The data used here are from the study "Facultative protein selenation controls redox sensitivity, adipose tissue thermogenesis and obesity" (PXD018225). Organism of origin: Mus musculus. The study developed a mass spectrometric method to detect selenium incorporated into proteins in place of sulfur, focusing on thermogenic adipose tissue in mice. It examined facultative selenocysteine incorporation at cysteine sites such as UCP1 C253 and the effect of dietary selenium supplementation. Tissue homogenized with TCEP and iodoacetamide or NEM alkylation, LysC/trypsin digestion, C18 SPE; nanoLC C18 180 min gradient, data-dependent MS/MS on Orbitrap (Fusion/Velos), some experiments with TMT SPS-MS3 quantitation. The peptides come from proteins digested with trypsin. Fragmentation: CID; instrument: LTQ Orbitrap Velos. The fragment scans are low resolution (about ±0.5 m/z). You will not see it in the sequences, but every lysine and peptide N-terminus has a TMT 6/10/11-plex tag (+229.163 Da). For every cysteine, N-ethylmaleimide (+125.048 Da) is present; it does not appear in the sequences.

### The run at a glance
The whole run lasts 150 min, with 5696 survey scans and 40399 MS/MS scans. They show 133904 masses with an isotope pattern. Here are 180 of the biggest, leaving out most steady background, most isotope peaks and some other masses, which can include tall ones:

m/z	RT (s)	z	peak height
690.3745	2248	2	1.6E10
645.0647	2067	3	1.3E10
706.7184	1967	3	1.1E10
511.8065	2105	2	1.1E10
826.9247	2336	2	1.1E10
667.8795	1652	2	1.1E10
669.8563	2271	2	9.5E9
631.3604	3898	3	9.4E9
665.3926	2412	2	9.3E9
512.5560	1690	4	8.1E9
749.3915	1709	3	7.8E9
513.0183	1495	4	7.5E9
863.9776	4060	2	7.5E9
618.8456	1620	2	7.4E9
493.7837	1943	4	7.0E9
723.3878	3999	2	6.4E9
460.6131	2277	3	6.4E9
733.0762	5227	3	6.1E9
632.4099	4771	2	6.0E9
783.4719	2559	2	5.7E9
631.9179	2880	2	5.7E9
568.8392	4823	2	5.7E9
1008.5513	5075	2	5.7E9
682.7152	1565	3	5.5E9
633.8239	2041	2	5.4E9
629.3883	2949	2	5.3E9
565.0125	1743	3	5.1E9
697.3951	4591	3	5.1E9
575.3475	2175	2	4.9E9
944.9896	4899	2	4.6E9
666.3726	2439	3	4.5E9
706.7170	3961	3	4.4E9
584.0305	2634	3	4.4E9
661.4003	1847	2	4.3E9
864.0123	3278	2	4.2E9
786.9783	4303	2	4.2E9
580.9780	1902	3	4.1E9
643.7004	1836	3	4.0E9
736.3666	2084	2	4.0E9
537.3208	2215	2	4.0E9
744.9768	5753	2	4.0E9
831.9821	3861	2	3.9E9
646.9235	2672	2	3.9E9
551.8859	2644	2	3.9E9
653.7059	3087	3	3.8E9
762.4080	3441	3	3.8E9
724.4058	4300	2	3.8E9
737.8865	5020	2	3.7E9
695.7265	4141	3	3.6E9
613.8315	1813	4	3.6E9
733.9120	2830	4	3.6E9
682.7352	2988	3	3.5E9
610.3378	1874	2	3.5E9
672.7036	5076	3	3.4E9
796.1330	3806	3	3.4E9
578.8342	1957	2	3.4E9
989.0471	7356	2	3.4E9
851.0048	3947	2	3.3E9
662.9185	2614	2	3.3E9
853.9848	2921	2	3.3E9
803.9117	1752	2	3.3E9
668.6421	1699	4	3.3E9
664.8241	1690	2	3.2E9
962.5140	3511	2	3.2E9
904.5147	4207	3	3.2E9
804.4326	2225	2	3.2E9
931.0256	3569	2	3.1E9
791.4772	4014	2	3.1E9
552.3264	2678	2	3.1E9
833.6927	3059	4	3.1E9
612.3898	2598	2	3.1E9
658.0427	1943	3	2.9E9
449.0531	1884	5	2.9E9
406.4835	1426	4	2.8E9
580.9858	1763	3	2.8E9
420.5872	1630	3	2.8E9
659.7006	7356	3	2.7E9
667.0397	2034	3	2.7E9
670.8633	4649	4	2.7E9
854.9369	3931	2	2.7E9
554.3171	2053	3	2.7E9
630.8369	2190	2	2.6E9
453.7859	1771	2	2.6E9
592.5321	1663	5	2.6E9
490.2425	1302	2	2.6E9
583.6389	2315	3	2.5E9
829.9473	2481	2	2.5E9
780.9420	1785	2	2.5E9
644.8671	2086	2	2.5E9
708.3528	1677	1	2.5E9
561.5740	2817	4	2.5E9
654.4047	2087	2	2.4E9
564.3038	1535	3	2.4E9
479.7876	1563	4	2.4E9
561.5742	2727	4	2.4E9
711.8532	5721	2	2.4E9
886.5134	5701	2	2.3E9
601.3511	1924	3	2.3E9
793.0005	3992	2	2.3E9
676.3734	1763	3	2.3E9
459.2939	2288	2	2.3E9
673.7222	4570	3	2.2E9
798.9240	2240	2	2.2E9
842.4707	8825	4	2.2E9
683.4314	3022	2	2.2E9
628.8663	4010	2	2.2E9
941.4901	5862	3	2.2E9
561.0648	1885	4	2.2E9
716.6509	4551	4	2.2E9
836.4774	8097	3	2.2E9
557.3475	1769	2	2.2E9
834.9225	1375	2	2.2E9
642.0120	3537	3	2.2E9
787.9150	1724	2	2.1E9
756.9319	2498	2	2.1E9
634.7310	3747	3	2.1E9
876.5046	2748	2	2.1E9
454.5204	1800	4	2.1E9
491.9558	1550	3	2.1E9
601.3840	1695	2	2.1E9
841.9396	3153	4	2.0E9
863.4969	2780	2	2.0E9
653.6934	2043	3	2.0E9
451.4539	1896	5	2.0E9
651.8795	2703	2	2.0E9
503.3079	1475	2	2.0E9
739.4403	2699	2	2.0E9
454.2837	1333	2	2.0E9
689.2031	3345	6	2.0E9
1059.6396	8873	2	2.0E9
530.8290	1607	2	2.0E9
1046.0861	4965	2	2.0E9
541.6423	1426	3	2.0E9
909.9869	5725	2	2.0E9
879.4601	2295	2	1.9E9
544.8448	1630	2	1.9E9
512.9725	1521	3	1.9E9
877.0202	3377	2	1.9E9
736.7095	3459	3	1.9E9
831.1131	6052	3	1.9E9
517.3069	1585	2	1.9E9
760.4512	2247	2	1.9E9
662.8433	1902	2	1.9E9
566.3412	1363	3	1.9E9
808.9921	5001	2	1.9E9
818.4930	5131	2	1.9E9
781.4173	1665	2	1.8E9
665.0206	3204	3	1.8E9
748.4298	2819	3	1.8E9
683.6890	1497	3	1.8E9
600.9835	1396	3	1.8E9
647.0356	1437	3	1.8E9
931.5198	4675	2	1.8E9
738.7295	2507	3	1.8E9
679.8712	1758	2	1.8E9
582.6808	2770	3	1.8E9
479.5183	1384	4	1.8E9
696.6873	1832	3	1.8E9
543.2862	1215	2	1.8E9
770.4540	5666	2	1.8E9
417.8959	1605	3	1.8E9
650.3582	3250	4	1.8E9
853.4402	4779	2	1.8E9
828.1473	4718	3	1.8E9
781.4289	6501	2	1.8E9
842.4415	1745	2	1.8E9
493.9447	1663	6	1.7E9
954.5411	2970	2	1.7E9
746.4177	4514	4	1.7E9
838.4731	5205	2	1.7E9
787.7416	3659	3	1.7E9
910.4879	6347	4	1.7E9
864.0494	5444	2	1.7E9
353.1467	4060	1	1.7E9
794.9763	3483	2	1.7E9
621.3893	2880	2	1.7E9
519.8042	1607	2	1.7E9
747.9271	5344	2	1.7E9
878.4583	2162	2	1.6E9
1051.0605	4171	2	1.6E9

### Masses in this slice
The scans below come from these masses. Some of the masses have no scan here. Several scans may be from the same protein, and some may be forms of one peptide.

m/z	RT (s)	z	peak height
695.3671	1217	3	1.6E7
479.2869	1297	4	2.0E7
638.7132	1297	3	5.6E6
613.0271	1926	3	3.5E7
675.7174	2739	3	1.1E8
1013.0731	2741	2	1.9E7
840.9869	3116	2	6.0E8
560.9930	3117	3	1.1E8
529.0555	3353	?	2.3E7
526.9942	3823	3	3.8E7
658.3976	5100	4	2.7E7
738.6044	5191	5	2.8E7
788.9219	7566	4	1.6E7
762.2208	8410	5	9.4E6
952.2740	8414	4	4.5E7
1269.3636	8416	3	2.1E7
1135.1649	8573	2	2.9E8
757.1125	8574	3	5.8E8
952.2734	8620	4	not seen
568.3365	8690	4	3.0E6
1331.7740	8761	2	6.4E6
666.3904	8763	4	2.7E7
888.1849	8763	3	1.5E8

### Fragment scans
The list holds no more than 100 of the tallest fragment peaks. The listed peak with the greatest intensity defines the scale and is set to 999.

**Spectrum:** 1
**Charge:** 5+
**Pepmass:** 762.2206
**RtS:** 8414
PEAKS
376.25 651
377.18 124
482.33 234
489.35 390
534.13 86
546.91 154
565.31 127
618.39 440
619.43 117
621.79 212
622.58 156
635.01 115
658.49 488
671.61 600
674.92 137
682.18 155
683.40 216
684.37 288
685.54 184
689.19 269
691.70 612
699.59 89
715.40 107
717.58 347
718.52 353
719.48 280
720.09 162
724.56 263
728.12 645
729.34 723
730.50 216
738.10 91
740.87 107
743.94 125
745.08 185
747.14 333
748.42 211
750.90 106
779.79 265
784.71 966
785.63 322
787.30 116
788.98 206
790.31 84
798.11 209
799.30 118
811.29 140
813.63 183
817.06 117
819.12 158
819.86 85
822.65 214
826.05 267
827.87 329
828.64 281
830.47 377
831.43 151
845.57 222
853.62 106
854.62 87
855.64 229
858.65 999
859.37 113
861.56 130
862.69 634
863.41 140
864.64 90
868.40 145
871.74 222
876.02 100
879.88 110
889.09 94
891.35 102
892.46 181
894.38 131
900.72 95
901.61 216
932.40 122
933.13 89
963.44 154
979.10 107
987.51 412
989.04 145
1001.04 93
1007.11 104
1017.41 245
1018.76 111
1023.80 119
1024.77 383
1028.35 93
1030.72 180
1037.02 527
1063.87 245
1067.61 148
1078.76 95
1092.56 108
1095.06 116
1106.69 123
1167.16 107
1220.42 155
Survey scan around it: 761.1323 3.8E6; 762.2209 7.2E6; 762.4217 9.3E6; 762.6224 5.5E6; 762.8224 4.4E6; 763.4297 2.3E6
Match: IEEGVPQFLVLISSGKSDDEVDDSAVELK picked at isotope +1
Est. probability: 99%
Assignments:
m/z 376.25: y1+
m/z 377.18: y1+ 13C
m/z 489.35: y2+
m/z 618.39: y3+
m/z 619.43: y3+ 13C
m/z 658.49: b4+
m/z 717.58: y4+
m/z 747.14: y17+++
m/z 784.71: y18+++ or b12++
m/z 862.69: b14-H2O++
m/z 871.74: b14++
m/z 1078.76: b16++

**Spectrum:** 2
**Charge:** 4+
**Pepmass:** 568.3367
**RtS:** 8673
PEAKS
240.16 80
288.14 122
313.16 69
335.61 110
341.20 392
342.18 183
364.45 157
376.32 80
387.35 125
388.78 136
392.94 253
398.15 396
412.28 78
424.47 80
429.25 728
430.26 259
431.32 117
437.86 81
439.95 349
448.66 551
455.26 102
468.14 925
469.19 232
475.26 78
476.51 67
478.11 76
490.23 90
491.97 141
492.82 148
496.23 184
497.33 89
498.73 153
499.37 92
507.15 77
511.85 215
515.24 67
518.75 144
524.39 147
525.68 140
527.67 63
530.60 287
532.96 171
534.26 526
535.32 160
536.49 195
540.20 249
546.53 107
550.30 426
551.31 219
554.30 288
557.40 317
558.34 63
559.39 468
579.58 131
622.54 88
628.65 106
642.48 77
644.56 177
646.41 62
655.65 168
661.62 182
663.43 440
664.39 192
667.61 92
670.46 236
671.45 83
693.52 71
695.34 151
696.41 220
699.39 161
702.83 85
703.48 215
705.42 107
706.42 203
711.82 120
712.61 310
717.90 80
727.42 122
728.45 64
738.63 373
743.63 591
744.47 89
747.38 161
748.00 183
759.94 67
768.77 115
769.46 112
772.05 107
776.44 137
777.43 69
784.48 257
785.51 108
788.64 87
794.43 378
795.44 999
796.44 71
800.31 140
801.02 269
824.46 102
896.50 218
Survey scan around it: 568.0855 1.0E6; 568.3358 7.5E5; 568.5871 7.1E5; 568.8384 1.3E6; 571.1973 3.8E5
Match: LTLLGGPTPNTGAALEFVLR picked at isotope +1
Est. probability: 99%
Assignments:
m/z 288.14: y2+
m/z 387.35: y3+
m/z 534.26: y4+
m/z 535.32: y4+ 13C
m/z 557.40: b3+
m/z 558.34: b3+ 13C
m/z 642.48: a4+
m/z 644.56: y12++
m/z 646.41: y5-NH3+
m/z 663.43: y5+
m/z 664.39: y5+ 13C
m/z 670.46: b4+
m/z 671.45: b4+ 13C
m/z 727.42: b5+
m/z 728.45: b5+ 13C
m/z 738.63: b14-H2O++
m/z 743.63: y14++
m/z 747.38: b14++
m/z 772.05: y15++
m/z 776.44: y6+
m/z 777.43: y6+ 13C
m/z 784.48: b6+
m/z 785.51: b6+ 13C

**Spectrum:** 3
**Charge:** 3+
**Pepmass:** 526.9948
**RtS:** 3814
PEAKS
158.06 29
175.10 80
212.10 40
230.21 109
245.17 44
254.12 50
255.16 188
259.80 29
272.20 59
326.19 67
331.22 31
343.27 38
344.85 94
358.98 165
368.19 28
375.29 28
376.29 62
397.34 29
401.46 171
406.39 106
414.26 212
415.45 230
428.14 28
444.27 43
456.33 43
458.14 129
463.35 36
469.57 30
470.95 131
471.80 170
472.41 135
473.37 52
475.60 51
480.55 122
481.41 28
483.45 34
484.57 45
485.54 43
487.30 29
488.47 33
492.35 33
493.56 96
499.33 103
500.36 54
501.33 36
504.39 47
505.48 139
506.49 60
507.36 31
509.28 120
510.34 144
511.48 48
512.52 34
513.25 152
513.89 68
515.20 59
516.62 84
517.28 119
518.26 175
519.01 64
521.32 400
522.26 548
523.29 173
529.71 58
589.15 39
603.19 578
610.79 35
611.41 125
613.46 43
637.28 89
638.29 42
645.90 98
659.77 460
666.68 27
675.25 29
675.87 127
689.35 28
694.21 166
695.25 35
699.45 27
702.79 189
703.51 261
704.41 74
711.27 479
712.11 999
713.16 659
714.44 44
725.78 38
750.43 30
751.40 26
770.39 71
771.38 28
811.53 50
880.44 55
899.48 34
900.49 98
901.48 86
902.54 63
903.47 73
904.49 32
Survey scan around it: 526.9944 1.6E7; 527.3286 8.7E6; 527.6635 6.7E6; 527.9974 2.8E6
Match: EKLLDFLSR
Est. probability: 99%
Assignments:
m/z 175.10: y1+
m/z 331.22: a1+
m/z 358.98: b2++ or b1+
m/z 375.29: y3+
m/z 415.45: b3++
m/z 471.80: b4++
m/z 521.32: parent-H2O+++
m/z 522.26: y4+
m/z 523.29: y4+ 13C
m/z 603.19: b6++
m/z 637.28: y5+
m/z 638.29: y5+ 13C
m/z 659.77: b7++
m/z 702.79: b8++
m/z 750.43: y6+

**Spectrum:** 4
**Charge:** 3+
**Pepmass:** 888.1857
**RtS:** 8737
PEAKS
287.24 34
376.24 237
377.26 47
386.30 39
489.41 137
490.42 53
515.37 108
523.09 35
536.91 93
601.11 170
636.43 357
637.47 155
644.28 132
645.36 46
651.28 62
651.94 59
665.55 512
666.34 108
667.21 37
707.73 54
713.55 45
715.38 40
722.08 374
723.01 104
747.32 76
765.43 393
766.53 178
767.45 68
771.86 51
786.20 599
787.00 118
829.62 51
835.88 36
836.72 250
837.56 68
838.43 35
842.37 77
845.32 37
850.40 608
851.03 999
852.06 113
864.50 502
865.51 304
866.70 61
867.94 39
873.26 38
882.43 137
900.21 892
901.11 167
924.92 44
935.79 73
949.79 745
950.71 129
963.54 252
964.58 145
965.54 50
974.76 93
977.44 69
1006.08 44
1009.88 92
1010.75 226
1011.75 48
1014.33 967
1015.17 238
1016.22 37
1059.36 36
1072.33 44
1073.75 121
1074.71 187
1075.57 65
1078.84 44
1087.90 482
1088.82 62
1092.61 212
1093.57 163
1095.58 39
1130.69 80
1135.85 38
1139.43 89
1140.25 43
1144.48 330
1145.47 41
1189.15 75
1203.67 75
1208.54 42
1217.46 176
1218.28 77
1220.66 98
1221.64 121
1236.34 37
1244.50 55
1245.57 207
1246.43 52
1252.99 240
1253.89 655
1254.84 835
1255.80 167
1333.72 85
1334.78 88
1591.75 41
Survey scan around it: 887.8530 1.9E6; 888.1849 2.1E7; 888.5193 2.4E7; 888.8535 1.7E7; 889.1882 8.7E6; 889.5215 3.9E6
Match: GVEEAKQELQEVVEFLK
Est. probability: 99%
Assignments:
m/z 287.24: b1+
m/z 376.24: y1+
m/z 377.26: y1+ 13C
m/z 386.30: b2+
m/z 489.41: y2+
m/z 490.42: y2+ 13C
m/z 515.37: b3+
m/z 536.91: b6++
m/z 601.11: b7++
m/z 636.43: y3+
m/z 637.47: y3+ 13C
m/z 644.28: b4+
m/z 645.36: b4+ 13C
m/z 665.55: b8++
m/z 715.38: b5+
m/z 722.08: b9++
m/z 765.43: y4+
m/z 766.53: y4+ 13C
m/z 786.20: b10++
m/z 850.40: b11++
m/z 864.50: y5+
m/z 865.51: y5+ 13C
m/z 882.43: parent-H2O+++
m/z 900.21: b12++
m/z 949.79: b13++
m/z 963.54: y6+
m/z 964.58: y6+ 13C
m/z 974.76: y12++
m/z 1009.88: y13++
m/z 1014.33: b14++
m/z 1074.71: y14++
m/z 1087.90: b15++
m/z 1092.61: y7+
m/z 1093.57: y7+ 13C
m/z 1139.43: y15++
m/z 1144.48: b16++
m/z 1203.67: y8-NH3+
m/z 1220.66: y8+
m/z 1333.72: y9+
m/z 1334.78: y9+ 13C

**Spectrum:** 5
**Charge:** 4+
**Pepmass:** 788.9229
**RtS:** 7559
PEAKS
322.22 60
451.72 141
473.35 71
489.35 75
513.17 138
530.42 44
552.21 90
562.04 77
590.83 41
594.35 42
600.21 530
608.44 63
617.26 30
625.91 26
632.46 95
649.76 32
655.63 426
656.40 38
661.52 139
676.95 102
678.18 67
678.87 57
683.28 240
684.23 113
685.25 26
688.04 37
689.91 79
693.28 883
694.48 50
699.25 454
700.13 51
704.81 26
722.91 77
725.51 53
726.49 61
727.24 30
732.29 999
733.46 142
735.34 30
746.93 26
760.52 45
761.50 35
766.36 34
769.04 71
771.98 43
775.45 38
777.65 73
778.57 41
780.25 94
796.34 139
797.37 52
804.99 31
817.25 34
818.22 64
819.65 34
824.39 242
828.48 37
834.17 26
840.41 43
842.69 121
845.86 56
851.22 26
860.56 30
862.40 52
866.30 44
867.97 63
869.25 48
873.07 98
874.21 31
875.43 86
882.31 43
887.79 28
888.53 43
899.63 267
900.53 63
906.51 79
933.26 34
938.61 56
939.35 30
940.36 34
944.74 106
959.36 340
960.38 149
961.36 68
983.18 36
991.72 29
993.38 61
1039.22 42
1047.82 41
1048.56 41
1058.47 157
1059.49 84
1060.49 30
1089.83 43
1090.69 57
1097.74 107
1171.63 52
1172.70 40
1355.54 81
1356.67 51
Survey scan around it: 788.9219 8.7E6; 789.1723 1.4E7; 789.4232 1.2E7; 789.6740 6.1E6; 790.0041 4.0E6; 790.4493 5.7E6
Match: ADKAELEHIAFNPSLVYLMDDFR
Est. probability: 99%
Assignments:
m/z 322.22: y2+
m/z 552.21: y4+
m/z 600.21: b12+++
m/z 632.46: b13+++
m/z 661.52: b14+++
m/z 676.95: b8++
m/z 683.28: y5+
m/z 684.23: y5+ 13C
m/z 699.25: b15+++
m/z 732.29: b16+++
m/z 735.34: y12++
m/z 796.34: y6+
m/z 797.37: y6+ 13C
m/z 824.39: b18+++
m/z 842.69: b11++
m/z 899.63: b12++
m/z 944.74: b21+++
m/z 959.36: y7+
m/z 960.38: y7+ 13C
m/z 1058.47: y8+
m/z 1059.49: y8+ 13C
m/z 1097.74: b16++
m/z 1171.63: y9+
m/z 1172.70: y9+ 13C
m/z 1355.54: y11+
m/z 1356.67: y11+ 13C

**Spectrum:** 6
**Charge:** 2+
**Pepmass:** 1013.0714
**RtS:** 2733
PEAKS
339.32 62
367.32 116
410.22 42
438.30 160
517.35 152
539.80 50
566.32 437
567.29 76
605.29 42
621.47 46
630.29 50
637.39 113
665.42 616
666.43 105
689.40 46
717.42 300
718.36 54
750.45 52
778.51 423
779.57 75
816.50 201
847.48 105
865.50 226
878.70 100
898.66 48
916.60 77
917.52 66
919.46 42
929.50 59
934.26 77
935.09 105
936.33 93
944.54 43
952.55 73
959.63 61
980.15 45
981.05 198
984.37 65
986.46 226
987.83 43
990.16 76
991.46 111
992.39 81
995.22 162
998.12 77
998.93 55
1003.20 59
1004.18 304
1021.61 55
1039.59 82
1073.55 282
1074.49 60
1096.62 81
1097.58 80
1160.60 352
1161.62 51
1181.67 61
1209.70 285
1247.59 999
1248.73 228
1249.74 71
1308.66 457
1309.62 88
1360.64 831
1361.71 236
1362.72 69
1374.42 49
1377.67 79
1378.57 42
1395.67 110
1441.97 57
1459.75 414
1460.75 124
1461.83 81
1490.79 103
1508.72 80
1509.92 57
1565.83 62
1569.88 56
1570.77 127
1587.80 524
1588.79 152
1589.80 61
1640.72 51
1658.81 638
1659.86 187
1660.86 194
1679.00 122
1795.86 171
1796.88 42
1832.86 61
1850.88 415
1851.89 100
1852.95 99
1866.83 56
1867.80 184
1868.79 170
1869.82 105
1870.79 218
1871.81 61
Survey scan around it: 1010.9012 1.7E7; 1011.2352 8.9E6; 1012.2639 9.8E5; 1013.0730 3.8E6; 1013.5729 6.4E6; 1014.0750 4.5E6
Match: HAQVISSSGIVSLGIGDR
Est. probability: 99%
Assignments:
m/z 339.32: a1+
m/z 367.32: b1+
m/z 410.22: a2+
m/z 438.30: b2+
m/z 517.35: y5+
m/z 566.32: b3+
m/z 567.29: b3+ 13C
m/z 630.29: y6+
m/z 637.39: a4+
m/z 665.42: b4+
m/z 666.43: b4+ 13C
m/z 717.42: y7+
m/z 718.36: y7+ 13C
m/z 750.45: a5+
m/z 778.51: b5+
m/z 779.57: b5+ 13C
m/z 816.50: y8+
m/z 847.48: b6-H2O+
m/z 865.50: b6+
m/z 929.50: y9+
m/z 952.55: b7+
m/z 986.46: y10+
m/z 1004.18: parent-H2O++
m/z 1021.61: b8-H2O+
m/z 1039.59: b8+
m/z 1073.55: y11+
m/z 1074.49: y11+ 13C
m/z 1096.62: b9+
m/z 1160.60: y12+
m/z 1161.62: y12+ 13C
m/z 1181.67: a10+
m/z 1209.70: b10+
m/z 1247.59: y13+
m/z 1248.73: y13+ 13C
m/z 1308.66: b11+
m/z 1309.62: b11+ 13C
m/z 1360.64: y14+
m/z 1361.71: y14+ 13C
m/z 1377.67: b12-H2O+
m/z 1378.57: b12-H2O+ 13C
m/z 1395.67: b12+
m/z 1459.75: y15+
m/z 1460.75: y15+ 13C
m/z 1490.79: b13-H2O+
m/z 1508.72: b13+
m/z 1509.92: b13+ 13C
m/z 1565.83: b14+
m/z 1569.88: y16-H2O+
m/z 1570.77: y16-NH3+
m/z 1587.80: y16+
m/z 1588.79: y16+ 13C
m/z 1658.81: y17+
m/z 1659.86: y17+ 13C
m/z 1679.00: b15+
m/z 1850.88: b17+
m/z 1851.89: b17+ 13C

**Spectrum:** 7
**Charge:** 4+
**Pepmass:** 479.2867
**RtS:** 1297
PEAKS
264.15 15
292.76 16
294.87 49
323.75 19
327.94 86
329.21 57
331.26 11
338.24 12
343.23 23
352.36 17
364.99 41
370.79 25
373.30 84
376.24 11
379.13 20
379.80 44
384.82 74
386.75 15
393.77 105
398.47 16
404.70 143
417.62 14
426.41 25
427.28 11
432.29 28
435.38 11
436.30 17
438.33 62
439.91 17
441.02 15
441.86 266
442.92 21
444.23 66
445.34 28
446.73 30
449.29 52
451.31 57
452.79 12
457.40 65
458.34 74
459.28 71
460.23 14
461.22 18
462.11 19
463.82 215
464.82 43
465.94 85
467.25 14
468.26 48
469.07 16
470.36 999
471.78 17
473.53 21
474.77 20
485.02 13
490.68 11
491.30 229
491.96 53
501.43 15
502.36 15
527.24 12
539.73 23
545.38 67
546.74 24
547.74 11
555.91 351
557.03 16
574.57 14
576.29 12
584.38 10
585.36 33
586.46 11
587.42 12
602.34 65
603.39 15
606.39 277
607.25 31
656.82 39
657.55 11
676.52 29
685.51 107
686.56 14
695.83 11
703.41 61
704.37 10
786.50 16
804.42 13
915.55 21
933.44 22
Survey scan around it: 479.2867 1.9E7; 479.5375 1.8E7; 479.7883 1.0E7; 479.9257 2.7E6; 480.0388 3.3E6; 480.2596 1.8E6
Match: TLTGTTEVHVNKR
Est. probability: 99%
Assignments:
m/z 327.94: y6+++
m/z 373.30: y4++
m/z 393.77: b6-H2O++
m/z 404.70: y8+++
m/z 441.86: y5++
m/z 444.23: b2+
m/z 491.30: y6++ or y11+++
m/z 545.38: b3+
m/z 555.91: y7++
m/z 602.34: b4+
m/z 603.39: b4+ 13C
m/z 606.39: y8++
m/z 656.82: y9++
m/z 685.51: y10++
m/z 703.41: b5+
m/z 704.37: b5+ 13C
m/z 933.44: b7+

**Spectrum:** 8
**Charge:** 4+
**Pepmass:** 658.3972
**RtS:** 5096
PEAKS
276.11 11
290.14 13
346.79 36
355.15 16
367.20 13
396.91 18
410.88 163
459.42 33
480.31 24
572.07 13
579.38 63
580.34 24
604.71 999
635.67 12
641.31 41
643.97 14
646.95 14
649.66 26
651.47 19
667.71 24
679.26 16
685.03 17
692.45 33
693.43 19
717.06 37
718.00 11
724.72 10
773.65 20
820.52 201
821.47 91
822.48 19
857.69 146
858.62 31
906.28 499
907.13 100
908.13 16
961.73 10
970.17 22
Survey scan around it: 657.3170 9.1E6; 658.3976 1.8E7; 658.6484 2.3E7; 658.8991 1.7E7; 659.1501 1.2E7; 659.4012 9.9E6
Match: HIVLQPPAIVTQVMEVNKR
Est. probability: 99%
Assignments:
m/z 346.79: b4++
m/z 410.88: b5++
m/z 459.42: b6++
m/z 480.31: b2+
m/z 579.38: b3+
m/z 580.34: b3+ 13C
m/z 604.71: y14+++
m/z 649.66: b10++
m/z 667.71: y9++
m/z 692.45: b4+
m/z 693.43: b4+ 13C
m/z 717.06: y10++
m/z 773.65: y11++
m/z 820.52: b5+
m/z 821.47: b5+ 13C
m/z 857.69: y13++
m/z 906.28: y14++
m/z 970.17: y15++

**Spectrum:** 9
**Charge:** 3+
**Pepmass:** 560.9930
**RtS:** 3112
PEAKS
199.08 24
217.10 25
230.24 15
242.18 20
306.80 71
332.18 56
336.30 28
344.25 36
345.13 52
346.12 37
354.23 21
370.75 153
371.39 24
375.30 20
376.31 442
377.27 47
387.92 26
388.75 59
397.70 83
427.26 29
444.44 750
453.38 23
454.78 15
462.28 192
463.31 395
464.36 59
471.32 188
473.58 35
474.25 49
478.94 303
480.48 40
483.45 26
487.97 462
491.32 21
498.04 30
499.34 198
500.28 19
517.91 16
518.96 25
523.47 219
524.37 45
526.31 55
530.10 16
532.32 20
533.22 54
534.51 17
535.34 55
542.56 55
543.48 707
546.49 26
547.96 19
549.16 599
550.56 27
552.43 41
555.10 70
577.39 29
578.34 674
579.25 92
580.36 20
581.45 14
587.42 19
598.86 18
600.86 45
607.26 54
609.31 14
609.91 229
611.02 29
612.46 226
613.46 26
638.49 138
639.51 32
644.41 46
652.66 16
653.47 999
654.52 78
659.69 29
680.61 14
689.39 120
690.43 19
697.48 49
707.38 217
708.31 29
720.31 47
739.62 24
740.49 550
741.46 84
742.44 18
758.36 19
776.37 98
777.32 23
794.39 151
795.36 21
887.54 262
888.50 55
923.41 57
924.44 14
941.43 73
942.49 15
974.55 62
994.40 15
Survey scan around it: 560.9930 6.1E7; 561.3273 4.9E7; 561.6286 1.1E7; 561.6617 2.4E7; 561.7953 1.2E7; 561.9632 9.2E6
Match: VAVIQFSEDSK
Est. probability: 99%
Assignments:
m/z 370.75: b5++
m/z 376.31: y1+
m/z 377.27: y1+ 13C
m/z 397.70: y5++
m/z 444.44: b6++
m/z 462.28: y6-H2O++
m/z 463.31: y2+
m/z 464.36: y2+ 13C
m/z 471.32: a3+ or y6++
m/z 478.94: b7-H2O++
m/z 487.97: b7++
m/z 499.34: b3+
m/z 500.28: b3+ 13C
m/z 535.34: y7++
m/z 543.48: b8-H2O++
m/z 578.34: y3+
m/z 579.25: y3+ 13C
m/z 609.91: b9++
m/z 612.46: b4+
m/z 613.46: b4+ 13C
m/z 653.47: b10++
m/z 689.39: y4-H2O+
m/z 690.43: y4-H2O+ 13C
m/z 707.38: y4+
m/z 708.31: y4+ 13C
m/z 740.49: b5+
m/z 741.46: b5+ 13C
m/z 776.37: y5-H2O+
m/z 777.32: y5-H2O+ 13C
m/z 794.39: y5+
m/z 795.36: y5+ 13C
m/z 887.54: b6+
m/z 888.50: b6+ 13C
m/z 941.43: y6+
m/z 942.49: y6+ 13C
m/z 974.55: b7+

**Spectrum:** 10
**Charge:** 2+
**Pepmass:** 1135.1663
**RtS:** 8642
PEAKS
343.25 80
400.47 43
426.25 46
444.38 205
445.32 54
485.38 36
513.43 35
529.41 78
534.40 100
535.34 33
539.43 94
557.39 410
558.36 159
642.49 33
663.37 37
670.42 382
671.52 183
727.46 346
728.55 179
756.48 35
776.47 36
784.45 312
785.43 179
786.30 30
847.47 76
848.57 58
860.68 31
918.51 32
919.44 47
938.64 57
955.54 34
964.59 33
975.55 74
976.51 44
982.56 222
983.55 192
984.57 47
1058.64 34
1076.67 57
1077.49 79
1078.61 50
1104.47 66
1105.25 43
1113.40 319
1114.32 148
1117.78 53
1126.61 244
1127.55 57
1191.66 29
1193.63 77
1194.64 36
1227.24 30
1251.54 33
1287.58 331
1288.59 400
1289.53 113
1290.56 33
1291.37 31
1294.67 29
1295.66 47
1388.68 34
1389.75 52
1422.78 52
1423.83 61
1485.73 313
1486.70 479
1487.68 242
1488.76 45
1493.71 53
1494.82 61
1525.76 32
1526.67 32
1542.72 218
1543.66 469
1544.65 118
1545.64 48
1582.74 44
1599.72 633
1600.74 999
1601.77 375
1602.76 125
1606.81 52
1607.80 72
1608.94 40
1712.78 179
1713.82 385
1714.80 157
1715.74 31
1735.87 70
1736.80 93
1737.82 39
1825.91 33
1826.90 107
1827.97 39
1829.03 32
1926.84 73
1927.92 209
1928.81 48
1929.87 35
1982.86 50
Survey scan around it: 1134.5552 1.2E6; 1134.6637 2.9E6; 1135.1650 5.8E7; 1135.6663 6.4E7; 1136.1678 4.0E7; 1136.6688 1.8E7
Match: LTLLGGPTPNTGAALEFVLR
Est. probability: 99%
Assignments:
m/z 343.25: b1+
m/z 426.25: b2-H2O+
m/z 444.38: b2+
m/z 445.32: b2+ 13C
m/z 529.41: a3+
m/z 534.40: y4+
m/z 535.34: y4+ 13C
m/z 557.39: b3+
m/z 558.36: b3+ 13C
m/z 642.49: a4+
m/z 663.37: y5+
m/z 670.42: b4+
m/z 671.52: b4+ 13C
m/z 727.46: b5+
m/z 728.55: b5+ 13C
m/z 756.48: a6+
m/z 776.47: y6+
m/z 784.45: b6+
m/z 785.43: b6+ 13C
m/z 847.47: y7+
m/z 918.51: y8+
m/z 964.59: b8-H2O+
m/z 975.55: y9+
m/z 976.51: y9+ 13C
m/z 982.56: b8+
m/z 1058.64: y10-H2O+
m/z 1076.67: y10+
m/z 1193.63: b10+
m/z 1194.64: b10+ 13C
m/z 1287.58: y12+
m/z 1294.67: b11+
m/z 1388.68: y13+
m/z 1422.78: b13+
m/z 1485.73: y14+
m/z 1493.71: b14+
m/z 1494.82: b14+ 13C
m/z 1525.76: y15-NH3+
m/z 1526.67: y15-NH3+ 13C
m/z 1542.72: y15+
m/z 1582.74: y16-NH3+
m/z 1599.72: y16+
m/z 1606.81: b15+
m/z 1712.78: y17+
m/z 1735.87: b16+
m/z 1736.80: b16+ 13C
m/z 1825.91: y18+

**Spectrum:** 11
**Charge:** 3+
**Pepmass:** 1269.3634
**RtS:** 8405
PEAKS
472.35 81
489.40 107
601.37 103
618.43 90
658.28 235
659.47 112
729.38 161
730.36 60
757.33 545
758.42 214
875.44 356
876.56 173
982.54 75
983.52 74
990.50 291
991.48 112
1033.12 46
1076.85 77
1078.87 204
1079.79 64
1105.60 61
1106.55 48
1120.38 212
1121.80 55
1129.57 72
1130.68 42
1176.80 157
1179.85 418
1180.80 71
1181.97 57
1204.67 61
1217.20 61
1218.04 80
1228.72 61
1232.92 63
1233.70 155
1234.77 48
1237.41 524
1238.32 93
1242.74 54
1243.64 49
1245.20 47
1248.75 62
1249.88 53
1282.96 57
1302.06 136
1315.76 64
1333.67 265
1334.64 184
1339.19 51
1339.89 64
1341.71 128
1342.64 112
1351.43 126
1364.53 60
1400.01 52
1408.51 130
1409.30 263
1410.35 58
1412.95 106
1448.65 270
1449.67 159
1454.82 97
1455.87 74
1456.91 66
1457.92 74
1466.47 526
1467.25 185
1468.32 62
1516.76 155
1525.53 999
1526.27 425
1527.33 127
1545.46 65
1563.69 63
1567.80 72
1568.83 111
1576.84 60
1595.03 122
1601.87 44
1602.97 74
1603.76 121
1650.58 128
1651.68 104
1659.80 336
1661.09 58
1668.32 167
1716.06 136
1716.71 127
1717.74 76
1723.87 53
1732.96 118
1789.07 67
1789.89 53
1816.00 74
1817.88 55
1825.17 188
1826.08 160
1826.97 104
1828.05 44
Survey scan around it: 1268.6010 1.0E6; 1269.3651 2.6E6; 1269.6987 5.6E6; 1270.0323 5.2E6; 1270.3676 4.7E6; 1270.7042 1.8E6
Match: IEEGVPQFLVLISSGKSDDEVDDSAVELK
Est. probability: 99%
Assignments:
m/z 472.35: b2+ or y2-NH3+
m/z 489.40: y2+
m/z 601.37: b3+
m/z 618.43: y3+
m/z 658.28: b4+
m/z 659.47: b4+ 13C
m/z 729.38: a5+
m/z 757.33: b5+
m/z 758.42: b5+ 13C
m/z 875.44: y6+
m/z 876.56: y6+ 13C
m/z 982.54: b7+
m/z 990.50: y7+
m/z 991.48: y7+ 13C
m/z 1033.12: y15++
m/z 1078.87: b16++
m/z 1105.60: y8+
m/z 1106.55: y8+ 13C
m/z 1120.38: y17++
m/z 1129.57: b8+
m/z 1130.68: b8+ 13C
m/z 1176.80: y18++
m/z 1179.85: b18++
m/z 1204.67: y9+
m/z 1237.41: b19++
m/z 1242.74: b9+
m/z 1243.64: b9+ 13C
m/z 1302.06: b20++
m/z 1333.67: y10+
m/z 1334.64: y10+ 13C
m/z 1339.19: y21++
m/z 1341.71: b10+
m/z 1342.64: b10+ 13C
m/z 1351.43: b21++
m/z 1408.51: b22++
m/z 1412.95: y22++
m/z 1448.65: y11+
m/z 1449.67: y11+ 13C
m/z 1454.82: b11+
m/z 1455.87: b11+ 13C
m/z 1466.47: b23++
m/z 1516.76: y24-NH3++ or y24-H2O++
m/z 1525.53: y24++
m/z 1545.46: b25++
m/z 1563.69: y12+
m/z 1567.80: b12+
m/z 1595.03: b26++ or y26-NH3++
m/z 1603.76: y26++
m/z 1650.58: y13+ or b27-H2O++
m/z 1659.80: b27++
m/z 1668.32: y27++
m/z 1716.06: b28++

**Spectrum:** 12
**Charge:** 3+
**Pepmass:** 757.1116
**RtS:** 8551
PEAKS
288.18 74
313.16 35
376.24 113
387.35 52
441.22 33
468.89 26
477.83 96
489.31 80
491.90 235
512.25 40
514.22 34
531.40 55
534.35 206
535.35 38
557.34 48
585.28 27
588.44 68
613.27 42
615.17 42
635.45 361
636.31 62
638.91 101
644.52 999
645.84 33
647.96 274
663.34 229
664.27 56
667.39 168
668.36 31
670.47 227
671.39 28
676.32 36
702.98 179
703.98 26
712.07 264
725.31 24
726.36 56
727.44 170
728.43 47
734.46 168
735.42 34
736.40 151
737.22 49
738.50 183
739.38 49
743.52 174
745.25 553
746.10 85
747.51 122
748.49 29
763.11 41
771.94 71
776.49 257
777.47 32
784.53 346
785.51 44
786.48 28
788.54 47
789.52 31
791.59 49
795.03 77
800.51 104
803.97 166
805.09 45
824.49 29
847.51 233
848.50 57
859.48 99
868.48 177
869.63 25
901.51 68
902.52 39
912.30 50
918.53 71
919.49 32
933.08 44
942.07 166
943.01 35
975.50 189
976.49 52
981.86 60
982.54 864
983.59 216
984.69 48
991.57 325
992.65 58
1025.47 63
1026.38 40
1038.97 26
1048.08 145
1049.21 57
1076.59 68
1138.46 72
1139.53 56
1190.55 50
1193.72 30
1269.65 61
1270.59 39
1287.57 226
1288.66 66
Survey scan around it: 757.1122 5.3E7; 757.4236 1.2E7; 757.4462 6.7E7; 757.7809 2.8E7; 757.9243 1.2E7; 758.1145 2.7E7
The same neutral mass as scan 10, at another charge, but 2 min earlier. Recurring here: scan 10's y4+, y5+, y6+, y7+, y8+, y9+, y10+ and y12+.
Match: LTLLGGPTPNTGAALEFVLR
Est. probability: 99%
Assignments:
m/z 288.18: y2+
m/z 387.35: y3+
m/z 491.90: b8++
m/z 534.35: y4+
m/z 535.35: y4+ 13C
m/z 557.34: b3+
m/z 635.45: y12-H2O++
m/z 638.91: b11-H2O++
m/z 644.52: y12++
m/z 647.96: b11++
m/z 663.34: y5+
m/z 664.27: y5+ 13C
m/z 667.39: b12-H2O++
m/z 670.47: b4+
m/z 671.39: b4+ 13C
m/z 702.98: b13-H2O++
m/z 712.07: b13++
m/z 727.44: b5+
m/z 728.43: b5+ 13C
m/z 734.46: y14-H2O++
m/z 738.50: b14-H2O++
m/z 743.52: y14++
m/z 747.51: b14++
m/z 771.94: y15++
m/z 776.49: y6+
m/z 777.47: y6+ 13C
m/z 784.53: b6+
m/z 785.51: b6+ 13C
m/z 800.51: y16++
m/z 803.97: b15++
m/z 847.51: y7+
m/z 848.50: y7+ 13C
m/z 859.48: b16-H2O++
m/z 868.48: b16++
m/z 901.51: y8-NH3+
m/z 902.52: y8-NH3+ 13C
m/z 918.53: y8+
m/z 919.49: y8+ 13C
m/z 942.07: b17++
m/z 975.50: y9+
m/z 976.49: y9+ 13C
m/z 982.54: b8+ or b18-H2O++
m/z 991.57: b18++
m/z 1048.08: b19++
m/z 1076.59: y10+
m/z 1190.55: y11+
m/z 1193.72: b10+
m/z 1287.57: y12+
m/z 1288.66: y12+ 13C

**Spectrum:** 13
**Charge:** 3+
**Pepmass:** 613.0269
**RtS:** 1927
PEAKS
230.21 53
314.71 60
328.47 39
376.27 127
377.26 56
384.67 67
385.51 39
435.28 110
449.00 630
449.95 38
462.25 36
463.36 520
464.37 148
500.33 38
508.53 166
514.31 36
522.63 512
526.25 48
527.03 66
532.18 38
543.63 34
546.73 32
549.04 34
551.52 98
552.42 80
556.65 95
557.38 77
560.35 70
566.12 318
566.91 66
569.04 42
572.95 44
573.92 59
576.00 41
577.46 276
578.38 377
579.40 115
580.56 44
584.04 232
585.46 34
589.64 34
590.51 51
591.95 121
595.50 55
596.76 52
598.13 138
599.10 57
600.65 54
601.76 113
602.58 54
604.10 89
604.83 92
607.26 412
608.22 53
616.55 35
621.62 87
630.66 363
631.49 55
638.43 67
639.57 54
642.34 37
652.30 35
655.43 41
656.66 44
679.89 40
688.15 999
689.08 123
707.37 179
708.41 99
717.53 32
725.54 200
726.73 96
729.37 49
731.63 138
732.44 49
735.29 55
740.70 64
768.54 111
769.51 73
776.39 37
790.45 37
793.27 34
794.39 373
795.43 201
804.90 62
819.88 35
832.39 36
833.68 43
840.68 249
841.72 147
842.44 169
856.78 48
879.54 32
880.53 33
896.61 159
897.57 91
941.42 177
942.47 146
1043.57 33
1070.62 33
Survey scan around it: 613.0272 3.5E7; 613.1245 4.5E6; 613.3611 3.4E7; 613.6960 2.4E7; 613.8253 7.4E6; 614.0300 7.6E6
Against scan 9, the neutral mass is about 156.10 Da heavier. Recurring here: scan 9's y1+, y2+, y3+, y4+, y5+ and y6+. Moved by the same mass, divided by the ion's charge: that scan's b3+ to 655.43 (b4+ here), b4+ to 768.54 (b5+ here), b5+ to 896.61 (b6+ here), b5++ to 449.00 (b6++ here), b6+ to 1043.57 (b7+ here).
Match: RVAVIQFSEDSK
Est. probability: 99%
Assignments:
m/z 376.27: y1+
m/z 449.00: b6++
m/z 463.36: y2+
m/z 464.37: y2+ 13C
m/z 522.63: b7++
m/z 560.35: y3-H2O+
m/z 566.12: b8++
m/z 578.38: y3+
m/z 579.40: y3+ 13C
m/z 591.95: y8++
m/z 607.26: parent-H2O+++
m/z 630.66: b9++
m/z 638.43: b4-NH3+
m/z 655.43: b4+
m/z 688.15: b10++
m/z 707.37: y4+
m/z 708.41: y4+ 13C
m/z 731.63: b11++
m/z 768.54: b5+
m/z 776.39: y5-H2O+
m/z 794.39: y5+
m/z 795.43: y5+ 13C
m/z 896.61: b6+
m/z 897.57: b6+ 13C
m/z 941.42: y6+
m/z 1043.57: b7+

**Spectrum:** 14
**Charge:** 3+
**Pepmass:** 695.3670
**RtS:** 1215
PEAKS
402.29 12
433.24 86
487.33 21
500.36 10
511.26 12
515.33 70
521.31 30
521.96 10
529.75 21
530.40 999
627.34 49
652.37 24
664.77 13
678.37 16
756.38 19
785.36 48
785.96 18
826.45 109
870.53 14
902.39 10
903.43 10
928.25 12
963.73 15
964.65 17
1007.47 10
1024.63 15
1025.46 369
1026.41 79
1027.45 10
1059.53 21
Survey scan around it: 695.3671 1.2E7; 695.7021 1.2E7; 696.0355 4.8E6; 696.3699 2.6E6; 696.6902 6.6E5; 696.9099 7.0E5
Match: DGIPGSPGDPGKDGGSGR
Est. probability: 90%
Assignments:
m/z 433.24: y5+
m/z 487.33: a3+
m/z 515.33: b3+
m/z 521.31: y9-H2O++
m/z 530.40: y9++
m/z 652.37: b5-NH3+
m/z 785.36: y15++
m/z 826.45: b13++
m/z 1025.46: b9+
m/z 1026.41: b9+ 13C
m/z 1059.53: y9+

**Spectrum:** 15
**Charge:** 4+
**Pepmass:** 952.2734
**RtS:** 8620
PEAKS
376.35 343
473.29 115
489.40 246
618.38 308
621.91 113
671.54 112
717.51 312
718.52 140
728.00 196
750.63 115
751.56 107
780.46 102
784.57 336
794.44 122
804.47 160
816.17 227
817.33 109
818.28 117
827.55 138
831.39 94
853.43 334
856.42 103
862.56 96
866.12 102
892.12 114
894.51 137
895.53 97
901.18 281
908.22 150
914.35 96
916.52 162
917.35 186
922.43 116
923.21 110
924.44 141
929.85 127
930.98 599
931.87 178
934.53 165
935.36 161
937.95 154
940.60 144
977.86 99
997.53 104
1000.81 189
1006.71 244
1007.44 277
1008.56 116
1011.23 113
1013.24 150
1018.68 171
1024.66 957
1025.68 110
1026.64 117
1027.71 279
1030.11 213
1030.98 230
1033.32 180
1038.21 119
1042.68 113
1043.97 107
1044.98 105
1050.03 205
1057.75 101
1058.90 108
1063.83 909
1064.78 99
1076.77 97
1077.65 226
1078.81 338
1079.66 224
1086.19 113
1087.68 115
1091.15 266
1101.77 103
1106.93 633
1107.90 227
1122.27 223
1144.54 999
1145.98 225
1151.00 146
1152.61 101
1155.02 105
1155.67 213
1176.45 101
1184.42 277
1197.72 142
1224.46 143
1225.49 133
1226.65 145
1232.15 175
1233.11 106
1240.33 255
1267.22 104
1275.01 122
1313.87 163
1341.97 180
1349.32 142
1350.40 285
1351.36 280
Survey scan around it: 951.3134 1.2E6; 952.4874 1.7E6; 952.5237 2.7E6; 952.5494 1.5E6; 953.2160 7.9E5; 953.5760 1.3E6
The same neutral mass as scan 11, in a different charge state, but 4 min later. The peaks in common include that scan's b16++, y2+, y3+ and y15++.
Match: IEEGVPQFLVLISSGKSDDEVDDSAVELK
Est. probability: 90%
Assignments:
m/z 376.35: y1+
m/z 489.40: y2+
m/z 618.38: y3+
m/z 717.51: y4+
m/z 718.52: y4+ 13C
m/z 1033.32: y15++
m/z 1076.77: y16++
m/z 1078.81: b16++
m/z 1122.27: b17++

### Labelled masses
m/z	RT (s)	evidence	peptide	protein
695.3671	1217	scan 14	DGIPGSPGDPGKDGGSGR	Col6a3
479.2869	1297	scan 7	TLTGTTEVHVNKR	Col6a3
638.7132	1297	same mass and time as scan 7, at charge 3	TLTGTTEVHVNKR	Col6a3
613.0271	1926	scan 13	RVAVIQFSEDSK	Col6a3
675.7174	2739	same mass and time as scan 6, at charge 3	HAQVISSSGIVSLGIGDR	Col6a3
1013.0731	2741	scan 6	HAQVISSSGIVSLGIGDR	Col6a3
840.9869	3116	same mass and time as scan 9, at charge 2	VAVIQFSEDSK	Col6a3
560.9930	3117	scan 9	VAVIQFSEDSK	Col6a3
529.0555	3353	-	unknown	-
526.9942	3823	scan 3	EKLLDFLSR	Col6a3
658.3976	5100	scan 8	HIVLQPPAIVTQVMEVNKR	Col6a3
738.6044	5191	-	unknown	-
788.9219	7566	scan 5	ADKAELEHIAFNPSLVYLMDDFR	Col6a3
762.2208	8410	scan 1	IEEGVPQFLVLISSGKSDDEVDDSAVELK picked at isotope +1	Col6a3
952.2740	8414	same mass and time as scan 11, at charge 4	IEEGVPQFLVLISSGKSDDEVDDSAVELK	Col6a3
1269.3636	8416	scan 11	IEEGVPQFLVLISSGKSDDEVDDSAVELK	Col6a3
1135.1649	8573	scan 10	LTLLGGPTPNTGAALEFVLR	Col6a3
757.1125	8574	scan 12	LTLLGGPTPNTGAALEFVLR	Col6a3
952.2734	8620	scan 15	IEEGVPQFLVLISSGKSDDEVDDSAVELK	Col6a3
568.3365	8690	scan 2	LTLLGGPTPNTGAALEFVLR picked at isotope +1	Col6a3
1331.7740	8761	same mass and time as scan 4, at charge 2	GVEEAKQELQEVVEFLK	Yme1l1
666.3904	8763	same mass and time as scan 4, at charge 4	GVEEAKQELQEVVEFLK	Yme1l1
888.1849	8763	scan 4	GVEEAKQELQEVVEFLK	Yme1l1

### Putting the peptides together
- Scans 1, 2, 3, 5, 6, 7, 8, 9, 10, 11, 12, 13, 14 and 15: 10 peptides of Collagen alpha-3(VI) chain (Col6a3, E9PWQ3). These scans cover residues 425-443, 625-637, 780-802, 1095-1114, 1267-1278, 1329-1357, 1556-1573, 2182-2199 and 2693-2701 of its 3284 residues.